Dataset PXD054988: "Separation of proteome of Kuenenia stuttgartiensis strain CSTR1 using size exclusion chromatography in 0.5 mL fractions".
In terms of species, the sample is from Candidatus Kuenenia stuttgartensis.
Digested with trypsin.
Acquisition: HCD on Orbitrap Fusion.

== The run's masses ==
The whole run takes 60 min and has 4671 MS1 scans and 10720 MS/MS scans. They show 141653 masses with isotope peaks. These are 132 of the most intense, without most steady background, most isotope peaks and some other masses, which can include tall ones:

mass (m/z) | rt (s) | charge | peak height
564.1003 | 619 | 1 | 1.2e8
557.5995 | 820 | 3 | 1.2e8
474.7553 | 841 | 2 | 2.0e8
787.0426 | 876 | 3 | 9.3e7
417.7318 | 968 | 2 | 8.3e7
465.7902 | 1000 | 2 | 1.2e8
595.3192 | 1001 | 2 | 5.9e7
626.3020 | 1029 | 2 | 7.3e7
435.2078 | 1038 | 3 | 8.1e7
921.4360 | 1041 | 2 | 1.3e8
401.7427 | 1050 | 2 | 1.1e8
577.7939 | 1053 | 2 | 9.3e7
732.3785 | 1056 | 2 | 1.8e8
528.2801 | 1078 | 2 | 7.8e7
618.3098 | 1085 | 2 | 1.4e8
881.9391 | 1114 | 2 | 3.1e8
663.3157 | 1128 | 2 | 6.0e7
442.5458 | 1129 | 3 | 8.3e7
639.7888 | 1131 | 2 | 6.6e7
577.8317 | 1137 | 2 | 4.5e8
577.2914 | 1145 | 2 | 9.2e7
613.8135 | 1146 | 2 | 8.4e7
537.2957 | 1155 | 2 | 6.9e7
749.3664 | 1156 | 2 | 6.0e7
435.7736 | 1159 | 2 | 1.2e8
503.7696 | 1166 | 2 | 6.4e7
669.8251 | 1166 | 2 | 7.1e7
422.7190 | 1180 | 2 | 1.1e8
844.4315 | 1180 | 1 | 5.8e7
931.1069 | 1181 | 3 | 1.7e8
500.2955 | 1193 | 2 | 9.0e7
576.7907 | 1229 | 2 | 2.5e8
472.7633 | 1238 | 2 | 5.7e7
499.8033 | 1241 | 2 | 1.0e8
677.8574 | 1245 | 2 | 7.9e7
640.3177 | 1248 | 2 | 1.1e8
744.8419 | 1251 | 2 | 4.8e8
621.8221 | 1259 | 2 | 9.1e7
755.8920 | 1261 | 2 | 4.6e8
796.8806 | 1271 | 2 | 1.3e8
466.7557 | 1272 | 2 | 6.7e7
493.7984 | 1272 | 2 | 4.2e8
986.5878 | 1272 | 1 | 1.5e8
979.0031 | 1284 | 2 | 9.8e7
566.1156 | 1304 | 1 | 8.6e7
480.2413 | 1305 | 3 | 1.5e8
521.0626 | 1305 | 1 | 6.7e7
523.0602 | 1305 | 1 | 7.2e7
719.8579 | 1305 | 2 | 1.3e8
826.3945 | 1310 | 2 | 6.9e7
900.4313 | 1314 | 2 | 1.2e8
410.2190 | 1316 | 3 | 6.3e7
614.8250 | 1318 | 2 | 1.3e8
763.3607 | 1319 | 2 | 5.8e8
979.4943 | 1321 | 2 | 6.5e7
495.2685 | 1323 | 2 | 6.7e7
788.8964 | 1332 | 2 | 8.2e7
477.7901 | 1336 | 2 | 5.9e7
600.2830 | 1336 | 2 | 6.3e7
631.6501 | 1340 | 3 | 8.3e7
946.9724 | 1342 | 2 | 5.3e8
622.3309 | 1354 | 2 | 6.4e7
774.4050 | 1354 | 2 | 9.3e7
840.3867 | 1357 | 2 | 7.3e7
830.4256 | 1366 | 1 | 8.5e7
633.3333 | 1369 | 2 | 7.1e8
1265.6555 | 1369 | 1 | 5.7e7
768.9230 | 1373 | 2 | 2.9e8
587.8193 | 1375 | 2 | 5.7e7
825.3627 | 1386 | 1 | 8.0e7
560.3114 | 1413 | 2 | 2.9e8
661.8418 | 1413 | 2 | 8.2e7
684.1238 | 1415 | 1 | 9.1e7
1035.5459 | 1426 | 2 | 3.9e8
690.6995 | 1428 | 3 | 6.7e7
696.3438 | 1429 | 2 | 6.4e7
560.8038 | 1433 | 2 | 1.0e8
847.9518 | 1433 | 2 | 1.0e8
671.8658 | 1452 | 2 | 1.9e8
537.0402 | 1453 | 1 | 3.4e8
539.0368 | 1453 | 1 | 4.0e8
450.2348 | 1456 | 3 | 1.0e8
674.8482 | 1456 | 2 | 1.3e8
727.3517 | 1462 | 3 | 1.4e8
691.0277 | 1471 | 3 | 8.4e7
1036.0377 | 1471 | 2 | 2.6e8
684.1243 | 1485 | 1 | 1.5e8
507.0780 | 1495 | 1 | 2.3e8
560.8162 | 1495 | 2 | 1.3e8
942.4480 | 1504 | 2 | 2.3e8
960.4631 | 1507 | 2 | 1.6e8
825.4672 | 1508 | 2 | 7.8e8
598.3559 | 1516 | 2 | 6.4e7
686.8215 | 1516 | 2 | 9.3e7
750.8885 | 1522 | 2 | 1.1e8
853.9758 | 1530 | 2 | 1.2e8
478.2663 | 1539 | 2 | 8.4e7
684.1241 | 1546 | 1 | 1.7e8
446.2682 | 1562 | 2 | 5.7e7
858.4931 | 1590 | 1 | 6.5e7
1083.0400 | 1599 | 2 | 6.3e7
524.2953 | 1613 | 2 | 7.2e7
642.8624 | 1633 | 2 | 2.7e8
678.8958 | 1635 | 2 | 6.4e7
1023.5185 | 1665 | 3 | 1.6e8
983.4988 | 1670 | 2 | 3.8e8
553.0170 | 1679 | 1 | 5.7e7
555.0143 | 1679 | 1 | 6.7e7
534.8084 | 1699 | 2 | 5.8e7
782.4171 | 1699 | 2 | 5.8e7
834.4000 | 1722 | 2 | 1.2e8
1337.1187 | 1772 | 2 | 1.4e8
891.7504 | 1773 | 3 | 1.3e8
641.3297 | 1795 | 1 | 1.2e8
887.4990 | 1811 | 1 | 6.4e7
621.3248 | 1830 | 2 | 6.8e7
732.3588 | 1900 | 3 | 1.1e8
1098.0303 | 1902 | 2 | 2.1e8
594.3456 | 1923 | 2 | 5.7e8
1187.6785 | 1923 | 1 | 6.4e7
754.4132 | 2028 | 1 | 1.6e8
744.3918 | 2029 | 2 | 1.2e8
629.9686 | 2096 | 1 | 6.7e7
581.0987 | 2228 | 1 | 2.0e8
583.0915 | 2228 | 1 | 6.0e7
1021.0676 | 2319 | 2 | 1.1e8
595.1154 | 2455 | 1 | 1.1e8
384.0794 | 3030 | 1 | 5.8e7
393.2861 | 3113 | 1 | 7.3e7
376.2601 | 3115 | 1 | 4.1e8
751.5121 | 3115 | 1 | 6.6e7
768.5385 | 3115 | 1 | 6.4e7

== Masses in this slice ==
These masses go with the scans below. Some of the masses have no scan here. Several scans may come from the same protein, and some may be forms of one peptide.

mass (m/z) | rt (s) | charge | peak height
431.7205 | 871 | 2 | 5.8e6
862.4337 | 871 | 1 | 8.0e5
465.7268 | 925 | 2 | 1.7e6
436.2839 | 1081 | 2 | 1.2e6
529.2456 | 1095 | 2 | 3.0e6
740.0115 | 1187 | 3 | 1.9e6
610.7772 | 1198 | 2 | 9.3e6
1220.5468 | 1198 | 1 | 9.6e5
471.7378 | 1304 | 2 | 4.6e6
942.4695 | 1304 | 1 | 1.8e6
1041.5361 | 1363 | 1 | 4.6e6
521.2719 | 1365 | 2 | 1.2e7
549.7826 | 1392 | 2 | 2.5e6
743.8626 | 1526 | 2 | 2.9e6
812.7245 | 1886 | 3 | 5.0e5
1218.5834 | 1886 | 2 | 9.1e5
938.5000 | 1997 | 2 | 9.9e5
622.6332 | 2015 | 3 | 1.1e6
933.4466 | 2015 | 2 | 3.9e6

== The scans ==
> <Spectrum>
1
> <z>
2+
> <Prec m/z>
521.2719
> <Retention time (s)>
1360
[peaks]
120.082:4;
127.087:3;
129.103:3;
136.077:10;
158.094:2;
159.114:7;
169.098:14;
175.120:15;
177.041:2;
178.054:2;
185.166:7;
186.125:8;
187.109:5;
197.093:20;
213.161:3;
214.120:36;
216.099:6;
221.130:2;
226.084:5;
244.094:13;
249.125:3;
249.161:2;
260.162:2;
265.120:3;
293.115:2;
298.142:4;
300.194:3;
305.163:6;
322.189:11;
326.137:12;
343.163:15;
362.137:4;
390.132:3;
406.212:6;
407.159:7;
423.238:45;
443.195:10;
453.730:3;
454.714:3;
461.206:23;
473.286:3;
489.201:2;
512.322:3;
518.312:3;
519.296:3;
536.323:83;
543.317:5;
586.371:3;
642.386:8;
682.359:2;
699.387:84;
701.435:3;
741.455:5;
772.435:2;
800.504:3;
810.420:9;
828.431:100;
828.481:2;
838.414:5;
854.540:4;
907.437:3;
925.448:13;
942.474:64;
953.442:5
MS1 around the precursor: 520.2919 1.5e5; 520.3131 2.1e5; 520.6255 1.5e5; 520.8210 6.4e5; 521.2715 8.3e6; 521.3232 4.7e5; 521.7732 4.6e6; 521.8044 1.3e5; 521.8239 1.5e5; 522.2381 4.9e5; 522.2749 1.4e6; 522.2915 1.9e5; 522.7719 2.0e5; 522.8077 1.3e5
Possible identities:
1. VNEYLTFR | high
From: Putative ABC-type transport system (ATPase component) (KsCSTR_20420, Q1Q2T1, Kuenenia stuttgartiensis)
Fragment matches:
- 175.12: y1+
- 322.19: y2+
- 423.24: y3+
- 536.32: y4+
- 699.39: y5+
- 828.43: y6+
- 942.47: y7+
- 214.12: b2+
- 343.16: b3+
- 158.09: y1-NH3+
- 305.16: y2-NH3+
- 406.21: y3-NH3+
- 518.31: y4-H2O+
- 519.30: y4-NH3+
- 682.36: y5-NH3+
- 810.42: y6-H2O+
- 925.45: y7-NH3+
- 197.09: b2-NH3+
- 326.14: b3-NH3+
- 489.20: b4-NH3+
- 186.13: a2+
- 216.10: internal NE-CO
- 221.13: internal TF-CO
- 226.08: internal NE-H2O
- 244.09: internal NE
- 249.13: internal TF
- 265.12: internal EY-CO
- 293.12: internal EY
- 407.16: internal NEY
- 120.08: imm. F
- 136.08: imm. Y
Likely interfering peptide: SVIVVGPELK (2+), giving b2+ 187.11, b3+ 300.19, y5+ 543.32, y6+ 642.39, y7+ 741.46, y8+ 854.54

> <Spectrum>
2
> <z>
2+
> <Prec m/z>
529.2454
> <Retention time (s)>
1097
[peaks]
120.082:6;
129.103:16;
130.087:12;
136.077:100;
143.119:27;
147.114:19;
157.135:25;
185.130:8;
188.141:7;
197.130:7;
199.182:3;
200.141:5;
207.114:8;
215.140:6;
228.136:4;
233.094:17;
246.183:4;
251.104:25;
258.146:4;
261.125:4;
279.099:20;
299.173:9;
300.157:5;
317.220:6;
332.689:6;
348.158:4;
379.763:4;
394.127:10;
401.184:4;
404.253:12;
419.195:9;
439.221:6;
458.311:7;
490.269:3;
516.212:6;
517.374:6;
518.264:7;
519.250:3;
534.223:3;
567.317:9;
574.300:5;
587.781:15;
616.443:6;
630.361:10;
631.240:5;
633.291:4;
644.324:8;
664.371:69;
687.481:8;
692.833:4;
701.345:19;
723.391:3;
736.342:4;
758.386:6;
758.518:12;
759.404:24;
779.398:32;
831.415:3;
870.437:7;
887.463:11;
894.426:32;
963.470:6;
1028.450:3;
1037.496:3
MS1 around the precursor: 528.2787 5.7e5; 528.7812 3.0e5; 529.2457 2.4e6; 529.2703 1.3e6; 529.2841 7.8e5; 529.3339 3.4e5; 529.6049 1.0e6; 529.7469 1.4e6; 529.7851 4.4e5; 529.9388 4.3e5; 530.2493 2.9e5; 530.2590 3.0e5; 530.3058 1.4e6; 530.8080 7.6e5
Possible identities:
1. YDDPYSAVK | high
From: UDP-glucose 6-dehydrogenase (tuaD, Q1Q302, Kuenenia stuttgartiensis)
Fragment matches:
- 147.11: y1+
- 246.18: y2+
- 317.22: y3+
- 404.25: y4+
- 567.32: y5+
- 664.37: y6+
- 332.69: y6++
- 779.40: y7+
- 894.43: y8+
- 279.10: b2+
- 394.13: b3+
- 129.10: y1-H2O+
- 130.09: y1-NH3+
- 251.10: a2+
- 258.15: internal SAV
- 261.13: internal PY
- 348.16: internal PYS
- 419.20: internal PYSA
- 518.26: internal PYSAV
- 136.08: imm. Y

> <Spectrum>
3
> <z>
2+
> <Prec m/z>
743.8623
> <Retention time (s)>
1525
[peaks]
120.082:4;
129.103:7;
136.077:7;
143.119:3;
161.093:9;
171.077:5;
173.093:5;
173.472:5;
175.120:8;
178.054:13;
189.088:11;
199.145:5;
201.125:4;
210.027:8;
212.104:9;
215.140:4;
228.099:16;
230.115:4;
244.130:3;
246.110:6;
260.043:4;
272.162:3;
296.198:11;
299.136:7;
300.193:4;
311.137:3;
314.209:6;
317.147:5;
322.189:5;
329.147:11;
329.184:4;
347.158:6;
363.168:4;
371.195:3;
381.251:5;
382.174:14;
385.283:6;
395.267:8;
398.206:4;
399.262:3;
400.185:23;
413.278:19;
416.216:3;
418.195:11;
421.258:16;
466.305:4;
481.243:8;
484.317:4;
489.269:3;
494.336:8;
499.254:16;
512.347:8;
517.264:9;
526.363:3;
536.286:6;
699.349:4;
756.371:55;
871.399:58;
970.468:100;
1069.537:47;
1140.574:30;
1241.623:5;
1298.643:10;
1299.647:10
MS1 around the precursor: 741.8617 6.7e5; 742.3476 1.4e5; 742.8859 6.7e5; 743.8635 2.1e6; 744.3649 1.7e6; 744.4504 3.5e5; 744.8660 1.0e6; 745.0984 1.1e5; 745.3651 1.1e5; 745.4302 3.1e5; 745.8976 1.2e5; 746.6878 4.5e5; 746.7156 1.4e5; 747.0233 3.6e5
Possible identities:
1. TSGTAVVDGYDVFR | high
From: Putative ABC-type transport system (ATPase component) (KsCSTR_20420, Q1Q2T1, Kuenenia stuttgartiensis)
Fragment matches:
- 175.12: y1+
- 322.19: y2+
- 421.26: y3+
- 536.29: y4+
- 699.35: y5+
- 756.37: y6+
- 871.40: y7+
- 970.47: y8+
- 1069.54: y9+
- 1140.57: y10+
- 1241.62: y11+
- 1298.64: y12+
- 189.09: b2+
- 246.11: b3+
- 347.16: b4+
- 418.20: b5+
- 517.26: b6+
- 171.08: b2-H2O+
- 228.10: b3-H2O+
- 329.15: b4-H2O+
- 400.19: b5-H2O+
- 499.25: b6-H2O+
- 161.09: a2+
- 489.27: a6+
- 173.09: internal TA
- 199.15: internal VV
- 212.10: internal GTA-H2O
- 230.12: internal GTA
- 272.16: internal TAV
- 317.15: internal SGTA
- 329.18: internal GTAV
- 371.20: internal VVDG
- 120.08: imm. F
- 136.08: imm. Y
- 1299.65: y12+ isotope

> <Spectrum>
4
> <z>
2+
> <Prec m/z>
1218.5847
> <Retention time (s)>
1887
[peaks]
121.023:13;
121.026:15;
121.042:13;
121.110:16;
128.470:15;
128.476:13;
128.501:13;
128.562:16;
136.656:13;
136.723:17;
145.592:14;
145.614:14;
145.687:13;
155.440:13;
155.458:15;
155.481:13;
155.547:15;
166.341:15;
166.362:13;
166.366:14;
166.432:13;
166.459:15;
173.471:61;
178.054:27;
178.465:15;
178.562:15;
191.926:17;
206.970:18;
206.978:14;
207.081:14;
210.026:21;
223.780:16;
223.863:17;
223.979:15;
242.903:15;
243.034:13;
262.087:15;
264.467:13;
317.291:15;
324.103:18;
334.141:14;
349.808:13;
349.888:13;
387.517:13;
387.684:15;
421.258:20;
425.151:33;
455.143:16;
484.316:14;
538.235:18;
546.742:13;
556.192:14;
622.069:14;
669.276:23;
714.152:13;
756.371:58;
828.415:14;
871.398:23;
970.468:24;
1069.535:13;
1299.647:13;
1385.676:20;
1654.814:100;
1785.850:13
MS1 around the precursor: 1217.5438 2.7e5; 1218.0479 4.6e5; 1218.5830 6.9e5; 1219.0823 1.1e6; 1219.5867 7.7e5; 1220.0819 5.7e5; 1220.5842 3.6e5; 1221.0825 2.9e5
Compared with scan 3, this peptide measures about 949.44 Da heavier. The peaks in common include scan 3's y3+, y6+, y7+, y8+ and y9+.
Possible identities:
1. ILTC(cam)YMPATSGTAVVDGYDVFR | fairly high
From: Putative ABC-type transport system (ATPase component) (KsCSTR_20420, Q1Q2T1, Kuenenia stuttgartiensis)
Fragment matches:
- 421.26: y3+
- 756.37: y6+
- 871.40: y7+
- 970.47: y8+
- 1069.54: y9+
- 1385.68: y13+
- 1654.81: y16+
- 1785.85: y17+
- 425.15: internal TC(cam)Y
- 455.14: internal C(cam)YM
- 538.24: internal LTC(cam)Y
- 556.19: internal TC(cam)YM

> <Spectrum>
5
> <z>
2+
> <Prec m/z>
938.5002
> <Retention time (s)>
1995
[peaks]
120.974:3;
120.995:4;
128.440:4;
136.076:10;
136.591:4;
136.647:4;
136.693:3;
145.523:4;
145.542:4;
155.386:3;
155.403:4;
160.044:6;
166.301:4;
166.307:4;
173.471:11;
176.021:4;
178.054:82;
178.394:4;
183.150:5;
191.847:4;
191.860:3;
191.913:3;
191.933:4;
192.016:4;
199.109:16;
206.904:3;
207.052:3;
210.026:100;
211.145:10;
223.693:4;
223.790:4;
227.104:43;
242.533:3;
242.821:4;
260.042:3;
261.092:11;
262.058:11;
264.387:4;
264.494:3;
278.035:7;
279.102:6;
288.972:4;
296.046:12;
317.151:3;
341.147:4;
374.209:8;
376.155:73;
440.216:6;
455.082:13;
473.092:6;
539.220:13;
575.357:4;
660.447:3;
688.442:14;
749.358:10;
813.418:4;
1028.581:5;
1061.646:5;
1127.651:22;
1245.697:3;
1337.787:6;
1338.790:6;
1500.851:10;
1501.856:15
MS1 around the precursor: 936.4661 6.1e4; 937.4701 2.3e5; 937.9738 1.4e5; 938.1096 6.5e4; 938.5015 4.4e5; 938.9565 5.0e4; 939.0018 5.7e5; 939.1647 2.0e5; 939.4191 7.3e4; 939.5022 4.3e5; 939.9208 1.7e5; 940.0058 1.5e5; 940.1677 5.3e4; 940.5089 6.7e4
Possible identities:
1. KLIGYLPENVPLYPEM | fairly high
From: Putative ABC-type transport system (ATPase component) (KsCSTR_20420, Q1Q2T1, Kuenenia stuttgartiensis)
Fragment matches:
- 279.10: y2+
- 376.16: y3+
- 539.22: y4+
- 749.36: y6+
- 575.36: b5+
- 688.44: b6+
- 1028.58: b9+
- 1127.65: b10+
- 1337.79: b12+
- 1500.85: b13+
- 261.09: y2-H2O+
- 660.45: a6+
- 341.15: internal PEN
- 374.21: internal YLP
- 440.22: internal PENV
- 136.08: imm. Y
- 1338.79: b12+ isotope
- 1501.86: b13+ isotope

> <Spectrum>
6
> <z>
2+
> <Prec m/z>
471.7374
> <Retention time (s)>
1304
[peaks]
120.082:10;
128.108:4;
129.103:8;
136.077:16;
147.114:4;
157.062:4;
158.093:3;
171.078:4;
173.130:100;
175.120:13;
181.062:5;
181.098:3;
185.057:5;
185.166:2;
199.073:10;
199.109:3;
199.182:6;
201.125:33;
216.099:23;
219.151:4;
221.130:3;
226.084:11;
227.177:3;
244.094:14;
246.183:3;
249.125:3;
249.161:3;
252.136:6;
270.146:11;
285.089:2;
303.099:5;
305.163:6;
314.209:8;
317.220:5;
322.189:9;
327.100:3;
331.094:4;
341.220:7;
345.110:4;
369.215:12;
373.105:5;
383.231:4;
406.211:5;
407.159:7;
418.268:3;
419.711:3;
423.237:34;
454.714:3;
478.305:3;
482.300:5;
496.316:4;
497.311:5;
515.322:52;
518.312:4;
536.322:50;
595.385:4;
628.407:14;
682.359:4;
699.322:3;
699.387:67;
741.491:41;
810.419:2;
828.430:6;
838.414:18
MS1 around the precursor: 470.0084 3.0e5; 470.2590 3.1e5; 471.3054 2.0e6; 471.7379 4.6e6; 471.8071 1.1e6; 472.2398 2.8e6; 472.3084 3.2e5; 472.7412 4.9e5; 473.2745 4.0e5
Compared with scan 1, the neutral mass is about 99.07 Da lighter. Shared peaks include that scan's y1+, y2+, y3+, y4+, y5+ and y6+. Moved by the same mass: scan 1's b3+ to 244.09 (b2+ here).
Possible identities:
1. NEYLTFR | high
From: Putative ABC-type transport system (ATPase component) (KsCSTR_20420, Q1Q2T1, Kuenenia stuttgartiensis)
Fragment matches:
- 175.12: y1+
- 322.19: y2+
- 423.24: y3+
- 536.32: y4+
- 699.39: y5+
- 828.43: y6+
- 244.09: b2+
- 407.16: b3+
- 158.09: y1-NH3+
- 305.16: y2-NH3+
- 406.21: y3-NH3+
- 518.31: y4-H2O+
- 682.36: y5-NH3+
- 810.42: y6-H2O+
- 226.08: b2-H2O+
- 216.10: a2+
- 120.08: imm. F
- 136.08: imm. Y

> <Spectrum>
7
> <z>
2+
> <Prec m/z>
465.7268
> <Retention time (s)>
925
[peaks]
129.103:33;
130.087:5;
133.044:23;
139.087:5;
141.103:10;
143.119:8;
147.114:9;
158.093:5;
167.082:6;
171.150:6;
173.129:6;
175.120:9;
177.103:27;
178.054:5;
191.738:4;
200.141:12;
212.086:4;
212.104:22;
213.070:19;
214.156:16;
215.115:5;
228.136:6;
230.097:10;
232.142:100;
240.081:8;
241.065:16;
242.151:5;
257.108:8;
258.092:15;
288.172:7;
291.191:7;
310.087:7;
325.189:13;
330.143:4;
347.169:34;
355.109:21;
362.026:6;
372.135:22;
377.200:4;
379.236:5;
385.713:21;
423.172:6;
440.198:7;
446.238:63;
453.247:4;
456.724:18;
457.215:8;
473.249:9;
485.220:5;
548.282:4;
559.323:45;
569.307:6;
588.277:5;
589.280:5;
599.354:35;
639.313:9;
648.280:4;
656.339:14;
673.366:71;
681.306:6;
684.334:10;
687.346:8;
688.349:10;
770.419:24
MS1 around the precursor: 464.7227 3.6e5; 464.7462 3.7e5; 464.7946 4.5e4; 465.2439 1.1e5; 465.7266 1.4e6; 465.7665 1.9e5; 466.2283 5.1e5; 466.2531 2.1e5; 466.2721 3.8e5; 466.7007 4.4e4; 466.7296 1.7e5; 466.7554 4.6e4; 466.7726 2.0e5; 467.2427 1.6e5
Possible identities:
1. C(cam)PNIVDGR | high
From: UDP-glucose 6-dehydrogenase (tuaD, Q1Q302, Kuenenia stuttgartiensis)
Fragment matches:
- 175.12: y1+
- 232.14: y2+
- 347.17: y3+
- 446.24: y4+
- 559.32: y5+
- 673.37: y6+
- 770.42: y7+
- 385.71: y7++
- 258.09: b2+
- 372.14: b3+
- 485.22: b4+
- 158.09: y1-NH3+
- 215.12: y2-NH3+
- 330.14: y3-NH3+
- 656.34: y6-NH3+
- 377.20: y7-NH3++
- 240.08: b2-H2O+
- 355.11: b3-NH3+
- 681.31: b6-H2O+
- 133.04: a1+
- 230.10: a2+
- 456.72: parent-H2O++
- 457.22: parent-NH3++
- 200.14: internal NI-CO
- 212.10: internal PN
- 228.14: internal NI
- 325.19: internal PNI

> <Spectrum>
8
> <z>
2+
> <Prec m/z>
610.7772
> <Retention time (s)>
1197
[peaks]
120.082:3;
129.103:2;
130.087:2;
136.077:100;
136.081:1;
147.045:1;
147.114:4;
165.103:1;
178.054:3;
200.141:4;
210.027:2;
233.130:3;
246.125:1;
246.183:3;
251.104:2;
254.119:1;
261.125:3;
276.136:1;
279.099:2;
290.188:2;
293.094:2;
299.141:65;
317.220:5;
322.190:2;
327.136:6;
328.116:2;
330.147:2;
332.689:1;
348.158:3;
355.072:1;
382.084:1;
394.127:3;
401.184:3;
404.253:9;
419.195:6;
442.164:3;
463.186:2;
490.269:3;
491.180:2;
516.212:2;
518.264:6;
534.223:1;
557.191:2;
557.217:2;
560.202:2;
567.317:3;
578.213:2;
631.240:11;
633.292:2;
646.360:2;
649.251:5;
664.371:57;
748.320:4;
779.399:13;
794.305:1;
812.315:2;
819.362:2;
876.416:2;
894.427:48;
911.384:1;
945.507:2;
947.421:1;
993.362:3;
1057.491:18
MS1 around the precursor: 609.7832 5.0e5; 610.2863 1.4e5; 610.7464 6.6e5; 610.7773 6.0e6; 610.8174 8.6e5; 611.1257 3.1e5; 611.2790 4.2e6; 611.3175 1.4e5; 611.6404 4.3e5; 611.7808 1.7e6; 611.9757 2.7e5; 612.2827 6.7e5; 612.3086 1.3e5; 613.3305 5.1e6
Compared with scan 2, this peptide measures about 163.06 Da heavier. Shared peaks include that scan's y2+, y3+, y4+, y5+, y6+, y6++, y7+ and y8+. Shifted by that mass: that scan's b2+ to 442.16 (b3+ here), b3+ to 557.19 (b4+ here).
Possible identities:
1. YYDDPYSAVK | high
From: UDP-glucose 6-dehydrogenase (tuaD, Q1Q302, Kuenenia stuttgartiensis)
Fragment matches:
- 147.11: y1+
- 246.18: y2+
- 317.22: y3+
- 404.25: y4+
- 567.32: y5+
- 664.37: y6+
- 332.69: y6++
- 779.40: y7+
- 894.43: y8+
- 1057.49: y9+
- 327.14: b2+
- 442.16: b3+
- 557.19: b4+
- 129.10: y1-H2O+
- 130.09: y1-NH3+
- 646.36: y6-H2O+
- 876.42: y8-H2O+
- 299.14: a2+
- 233.13: internal PY-CO
- 251.10: internal YS
- 261.13: internal PY
- 279.10: internal YD
- 328.12: internal DDP
- 330.15: internal PYS-H2O
- 348.16: internal PYS
- 394.13: internal YDD
- 419.20: internal PYSA
- 463.19: internal DPYS
- 491.18: internal YDDP
- 518.26: internal PYSAV
- 136.08: imm. Y

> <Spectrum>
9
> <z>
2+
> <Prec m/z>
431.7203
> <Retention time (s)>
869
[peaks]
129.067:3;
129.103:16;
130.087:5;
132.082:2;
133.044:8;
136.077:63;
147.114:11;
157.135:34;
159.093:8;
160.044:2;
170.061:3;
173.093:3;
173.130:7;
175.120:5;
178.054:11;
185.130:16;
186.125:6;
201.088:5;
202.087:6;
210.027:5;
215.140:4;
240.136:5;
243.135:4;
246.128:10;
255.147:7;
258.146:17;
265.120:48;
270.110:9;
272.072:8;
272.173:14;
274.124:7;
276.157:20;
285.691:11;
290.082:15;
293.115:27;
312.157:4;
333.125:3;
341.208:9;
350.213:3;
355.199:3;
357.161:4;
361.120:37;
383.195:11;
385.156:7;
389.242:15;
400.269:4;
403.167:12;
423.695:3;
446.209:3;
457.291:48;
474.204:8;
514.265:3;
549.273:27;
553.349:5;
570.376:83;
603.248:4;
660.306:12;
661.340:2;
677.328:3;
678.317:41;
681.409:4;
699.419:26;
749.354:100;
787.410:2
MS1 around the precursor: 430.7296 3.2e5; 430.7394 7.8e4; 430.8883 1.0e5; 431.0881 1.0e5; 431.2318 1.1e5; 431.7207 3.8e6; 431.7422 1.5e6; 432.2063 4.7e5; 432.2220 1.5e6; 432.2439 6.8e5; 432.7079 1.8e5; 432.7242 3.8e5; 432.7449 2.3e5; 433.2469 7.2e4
Possible identities:
1. IAEC(cam)IEK | high
From: Putative ABC-type transport system (ATPase component) (KsCSTR_20420, Q1Q2T1, Kuenenia stuttgartiensis)
Fragment matches:
- 147.11: y1+
- 276.16: y2+
- 389.24: y3+
- 549.27: y4+
- 678.32: y5+
- 749.35: y6+
- 185.13: b2+
- 474.20: b4+
- 129.10: y1-H2O+
- 130.09: y1-NH3+
- 258.15: y2-H2O+
- 660.31: y5-H2O+
- 157.14: a2+
- 446.21: a4+
- 361.12: internal AEC(cam)
- 385.16: internal EC(cam)I-H2O
- 403.17: internal EC(cam)I
- 133.04: imm. C(cam)

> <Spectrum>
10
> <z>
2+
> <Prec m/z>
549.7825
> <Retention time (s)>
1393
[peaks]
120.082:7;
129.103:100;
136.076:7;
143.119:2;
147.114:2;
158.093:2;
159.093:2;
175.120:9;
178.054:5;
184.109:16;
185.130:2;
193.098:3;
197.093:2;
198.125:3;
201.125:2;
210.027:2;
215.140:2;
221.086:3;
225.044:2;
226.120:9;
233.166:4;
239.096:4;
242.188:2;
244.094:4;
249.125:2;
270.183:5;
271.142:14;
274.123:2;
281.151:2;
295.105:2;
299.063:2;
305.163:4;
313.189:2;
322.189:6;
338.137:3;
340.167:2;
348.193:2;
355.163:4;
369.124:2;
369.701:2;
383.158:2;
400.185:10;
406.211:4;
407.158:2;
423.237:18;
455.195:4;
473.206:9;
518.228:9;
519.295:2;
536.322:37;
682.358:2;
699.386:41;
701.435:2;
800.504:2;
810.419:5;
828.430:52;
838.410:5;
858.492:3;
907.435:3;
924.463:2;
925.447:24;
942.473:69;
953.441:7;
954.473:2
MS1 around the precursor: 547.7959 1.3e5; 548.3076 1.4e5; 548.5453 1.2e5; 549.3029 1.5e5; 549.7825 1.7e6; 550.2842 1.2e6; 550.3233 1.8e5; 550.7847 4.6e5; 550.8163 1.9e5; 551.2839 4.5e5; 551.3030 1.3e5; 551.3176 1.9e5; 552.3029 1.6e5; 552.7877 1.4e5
Compared with scan 1, this peptide measures about 57.02 Da heavier. The peaks in common include that scan's y1+, y2+, y3+, y4+, y5+, y6+ and y7+. Moved by the same mass: that scan's b2+ to 271.14, b3+ to 400.19.
Possible identities:
1. (cam)-VNEYLTFR | fairly high
From: Putative ABC-type transport system (ATPase component) (KsCSTR_20420, Q1Q2T1, Kuenenia stuttgartiensis)
Fragment matches:
- 175.12: y1+
- 322.19: y2+
- 423.24: y3+
- 536.32: y4+
- 699.39: y5+
- 828.43: y6+
- 942.47: y7+
- 271.14: b2+
- 400.19: b3+
- 158.09: y1-NH3+
- 305.16: y2-NH3+
- 406.21: y3-NH3+
- 519.30: y4-NH3+
- 682.36: y5-NH3+
- 810.42: y6-H2O+
- 925.45: y7-NH3+
- 383.16: b3-NH3+
- 129.10: a1+
- 215.14: internal LT
- 244.09: internal NE
- 249.13: internal TF
- 407.16: internal NEY
- 120.08: imm. F
- 136.08: imm. Y

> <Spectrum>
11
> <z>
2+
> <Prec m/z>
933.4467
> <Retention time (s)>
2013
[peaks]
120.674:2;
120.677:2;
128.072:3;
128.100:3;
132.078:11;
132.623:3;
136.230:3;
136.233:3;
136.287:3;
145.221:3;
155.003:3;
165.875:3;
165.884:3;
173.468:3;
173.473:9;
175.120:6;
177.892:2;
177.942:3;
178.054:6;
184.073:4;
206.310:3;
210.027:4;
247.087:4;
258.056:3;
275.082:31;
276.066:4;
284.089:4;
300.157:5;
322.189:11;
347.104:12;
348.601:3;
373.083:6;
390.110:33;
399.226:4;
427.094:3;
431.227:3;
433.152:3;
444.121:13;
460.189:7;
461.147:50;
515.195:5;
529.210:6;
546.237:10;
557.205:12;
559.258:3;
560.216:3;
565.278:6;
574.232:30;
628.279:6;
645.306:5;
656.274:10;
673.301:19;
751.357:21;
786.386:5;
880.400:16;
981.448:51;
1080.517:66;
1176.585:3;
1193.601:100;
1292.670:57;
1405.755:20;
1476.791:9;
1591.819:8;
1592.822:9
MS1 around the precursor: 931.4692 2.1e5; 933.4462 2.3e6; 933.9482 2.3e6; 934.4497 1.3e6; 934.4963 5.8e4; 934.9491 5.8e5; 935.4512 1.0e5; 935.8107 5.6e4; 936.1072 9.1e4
Possible identities:
1. NC(cam)DALVIVTEWNEFR | high
From: UDP-glucose 6-dehydrogenase (tuaD, Q1Q302, Kuenenia stuttgartiensis)
Fragment matches:
- 175.12: y1+
- 322.19: y2+
- 565.28: y4+
- 751.36: y5+
- 880.40: y6+
- 981.45: y7+
- 1080.52: y8+
- 1193.60: y9+
- 1292.67: y10+
- 1405.76: y11+
- 1476.79: y12+
- 1591.82: y13+
- 275.08: b2+
- 390.11: b3+
- 461.15: b4+
- 574.23: b5+
- 673.30: b6+
- 786.39: b7+
- 1176.59: y9-NH3+
- 258.06: b2-NH3+
- 373.08: b3-NH3+
- 444.12: b4-NH3+
- 557.21: b5-NH3+
- 656.27: b6-NH3+
- 247.09: a2+
- 433.15: a4+
- 546.24: a5+
- 645.31: a6+
- 276.07: internal C(cam)D
- 300.16: internal DAL
- 347.10: internal C(cam)DA
- 399.23: internal DALV
- 460.19: internal C(cam)DAL
- 1592.82: y13+ isotope

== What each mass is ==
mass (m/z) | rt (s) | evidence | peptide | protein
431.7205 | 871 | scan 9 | IAEC(cam)IEK | Putative ABC-type transport system (ATPase component) (Q1Q2T1)
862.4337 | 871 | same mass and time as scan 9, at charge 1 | IAEC(cam)IEK | Putative ABC-type transport system (ATPase component) (Q1Q2T1)
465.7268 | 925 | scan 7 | C(cam)PNIVDGR | tuaD
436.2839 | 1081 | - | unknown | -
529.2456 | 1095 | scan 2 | YDDPYSAVK | tuaD
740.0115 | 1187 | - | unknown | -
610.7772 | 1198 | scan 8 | YYDDPYSAVK | tuaD
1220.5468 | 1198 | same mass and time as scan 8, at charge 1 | YYDDPYSAVK | tuaD
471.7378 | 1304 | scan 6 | NEYLTFR | Putative ABC-type transport system (ATPase component) (Q1Q2T1)
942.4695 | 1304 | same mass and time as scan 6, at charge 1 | NEYLTFR | Putative ABC-type transport system (ATPase component) (Q1Q2T1)
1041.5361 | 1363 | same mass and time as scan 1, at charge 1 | VNEYLTFR | Putative ABC-type transport system (ATPase component) (Q1Q2T1)
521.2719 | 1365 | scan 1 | VNEYLTFR | Putative ABC-type transport system (ATPase component) (Q1Q2T1)
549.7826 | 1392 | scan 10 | (cam)-VNEYLTFR | Putative ABC-type transport system (ATPase component) (Q1Q2T1)
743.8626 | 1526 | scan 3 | TSGTAVVDGYDVFR | Putative ABC-type transport system (ATPase component) (Q1Q2T1)
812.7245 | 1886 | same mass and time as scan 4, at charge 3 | ILTC(cam)YMPATSGTAVVDGYDVFR | Putative ABC-type transport system (ATPase component) (Q1Q2T1)
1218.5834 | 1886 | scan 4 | ILTC(cam)YMPATSGTAVVDGYDVFR | Putative ABC-type transport system (ATPase component) (Q1Q2T1)
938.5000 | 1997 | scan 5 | KLIGYLPENVPLYPEM | Putative ABC-type transport system (ATPase component) (Q1Q2T1)
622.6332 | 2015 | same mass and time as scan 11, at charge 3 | NC(cam)DALVIVTEWNEFR | tuaD
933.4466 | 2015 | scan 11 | NC(cam)DALVIVTEWNEFR | tuaD

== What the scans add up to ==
- Scans 1, 3, 4, 5, 6, 9 and 10: 6 peptides of Putative ABC-type transport system (ATPase component) (KsCSTR_20420, Q1Q2T1, Kuenenia stuttgartiensis). These scans cover residues 46-67, 74-89, 91-98 and 113-119 of its 314 residues.
- Scans 2, 7, 8 and 11: 4 peptides of UDP-glucose 6-dehydrogenase (tuaD, Q1Q302, Kuenenia stuttgartiensis). These scans cover residues 368-392 and 405-412 of its 432 residues.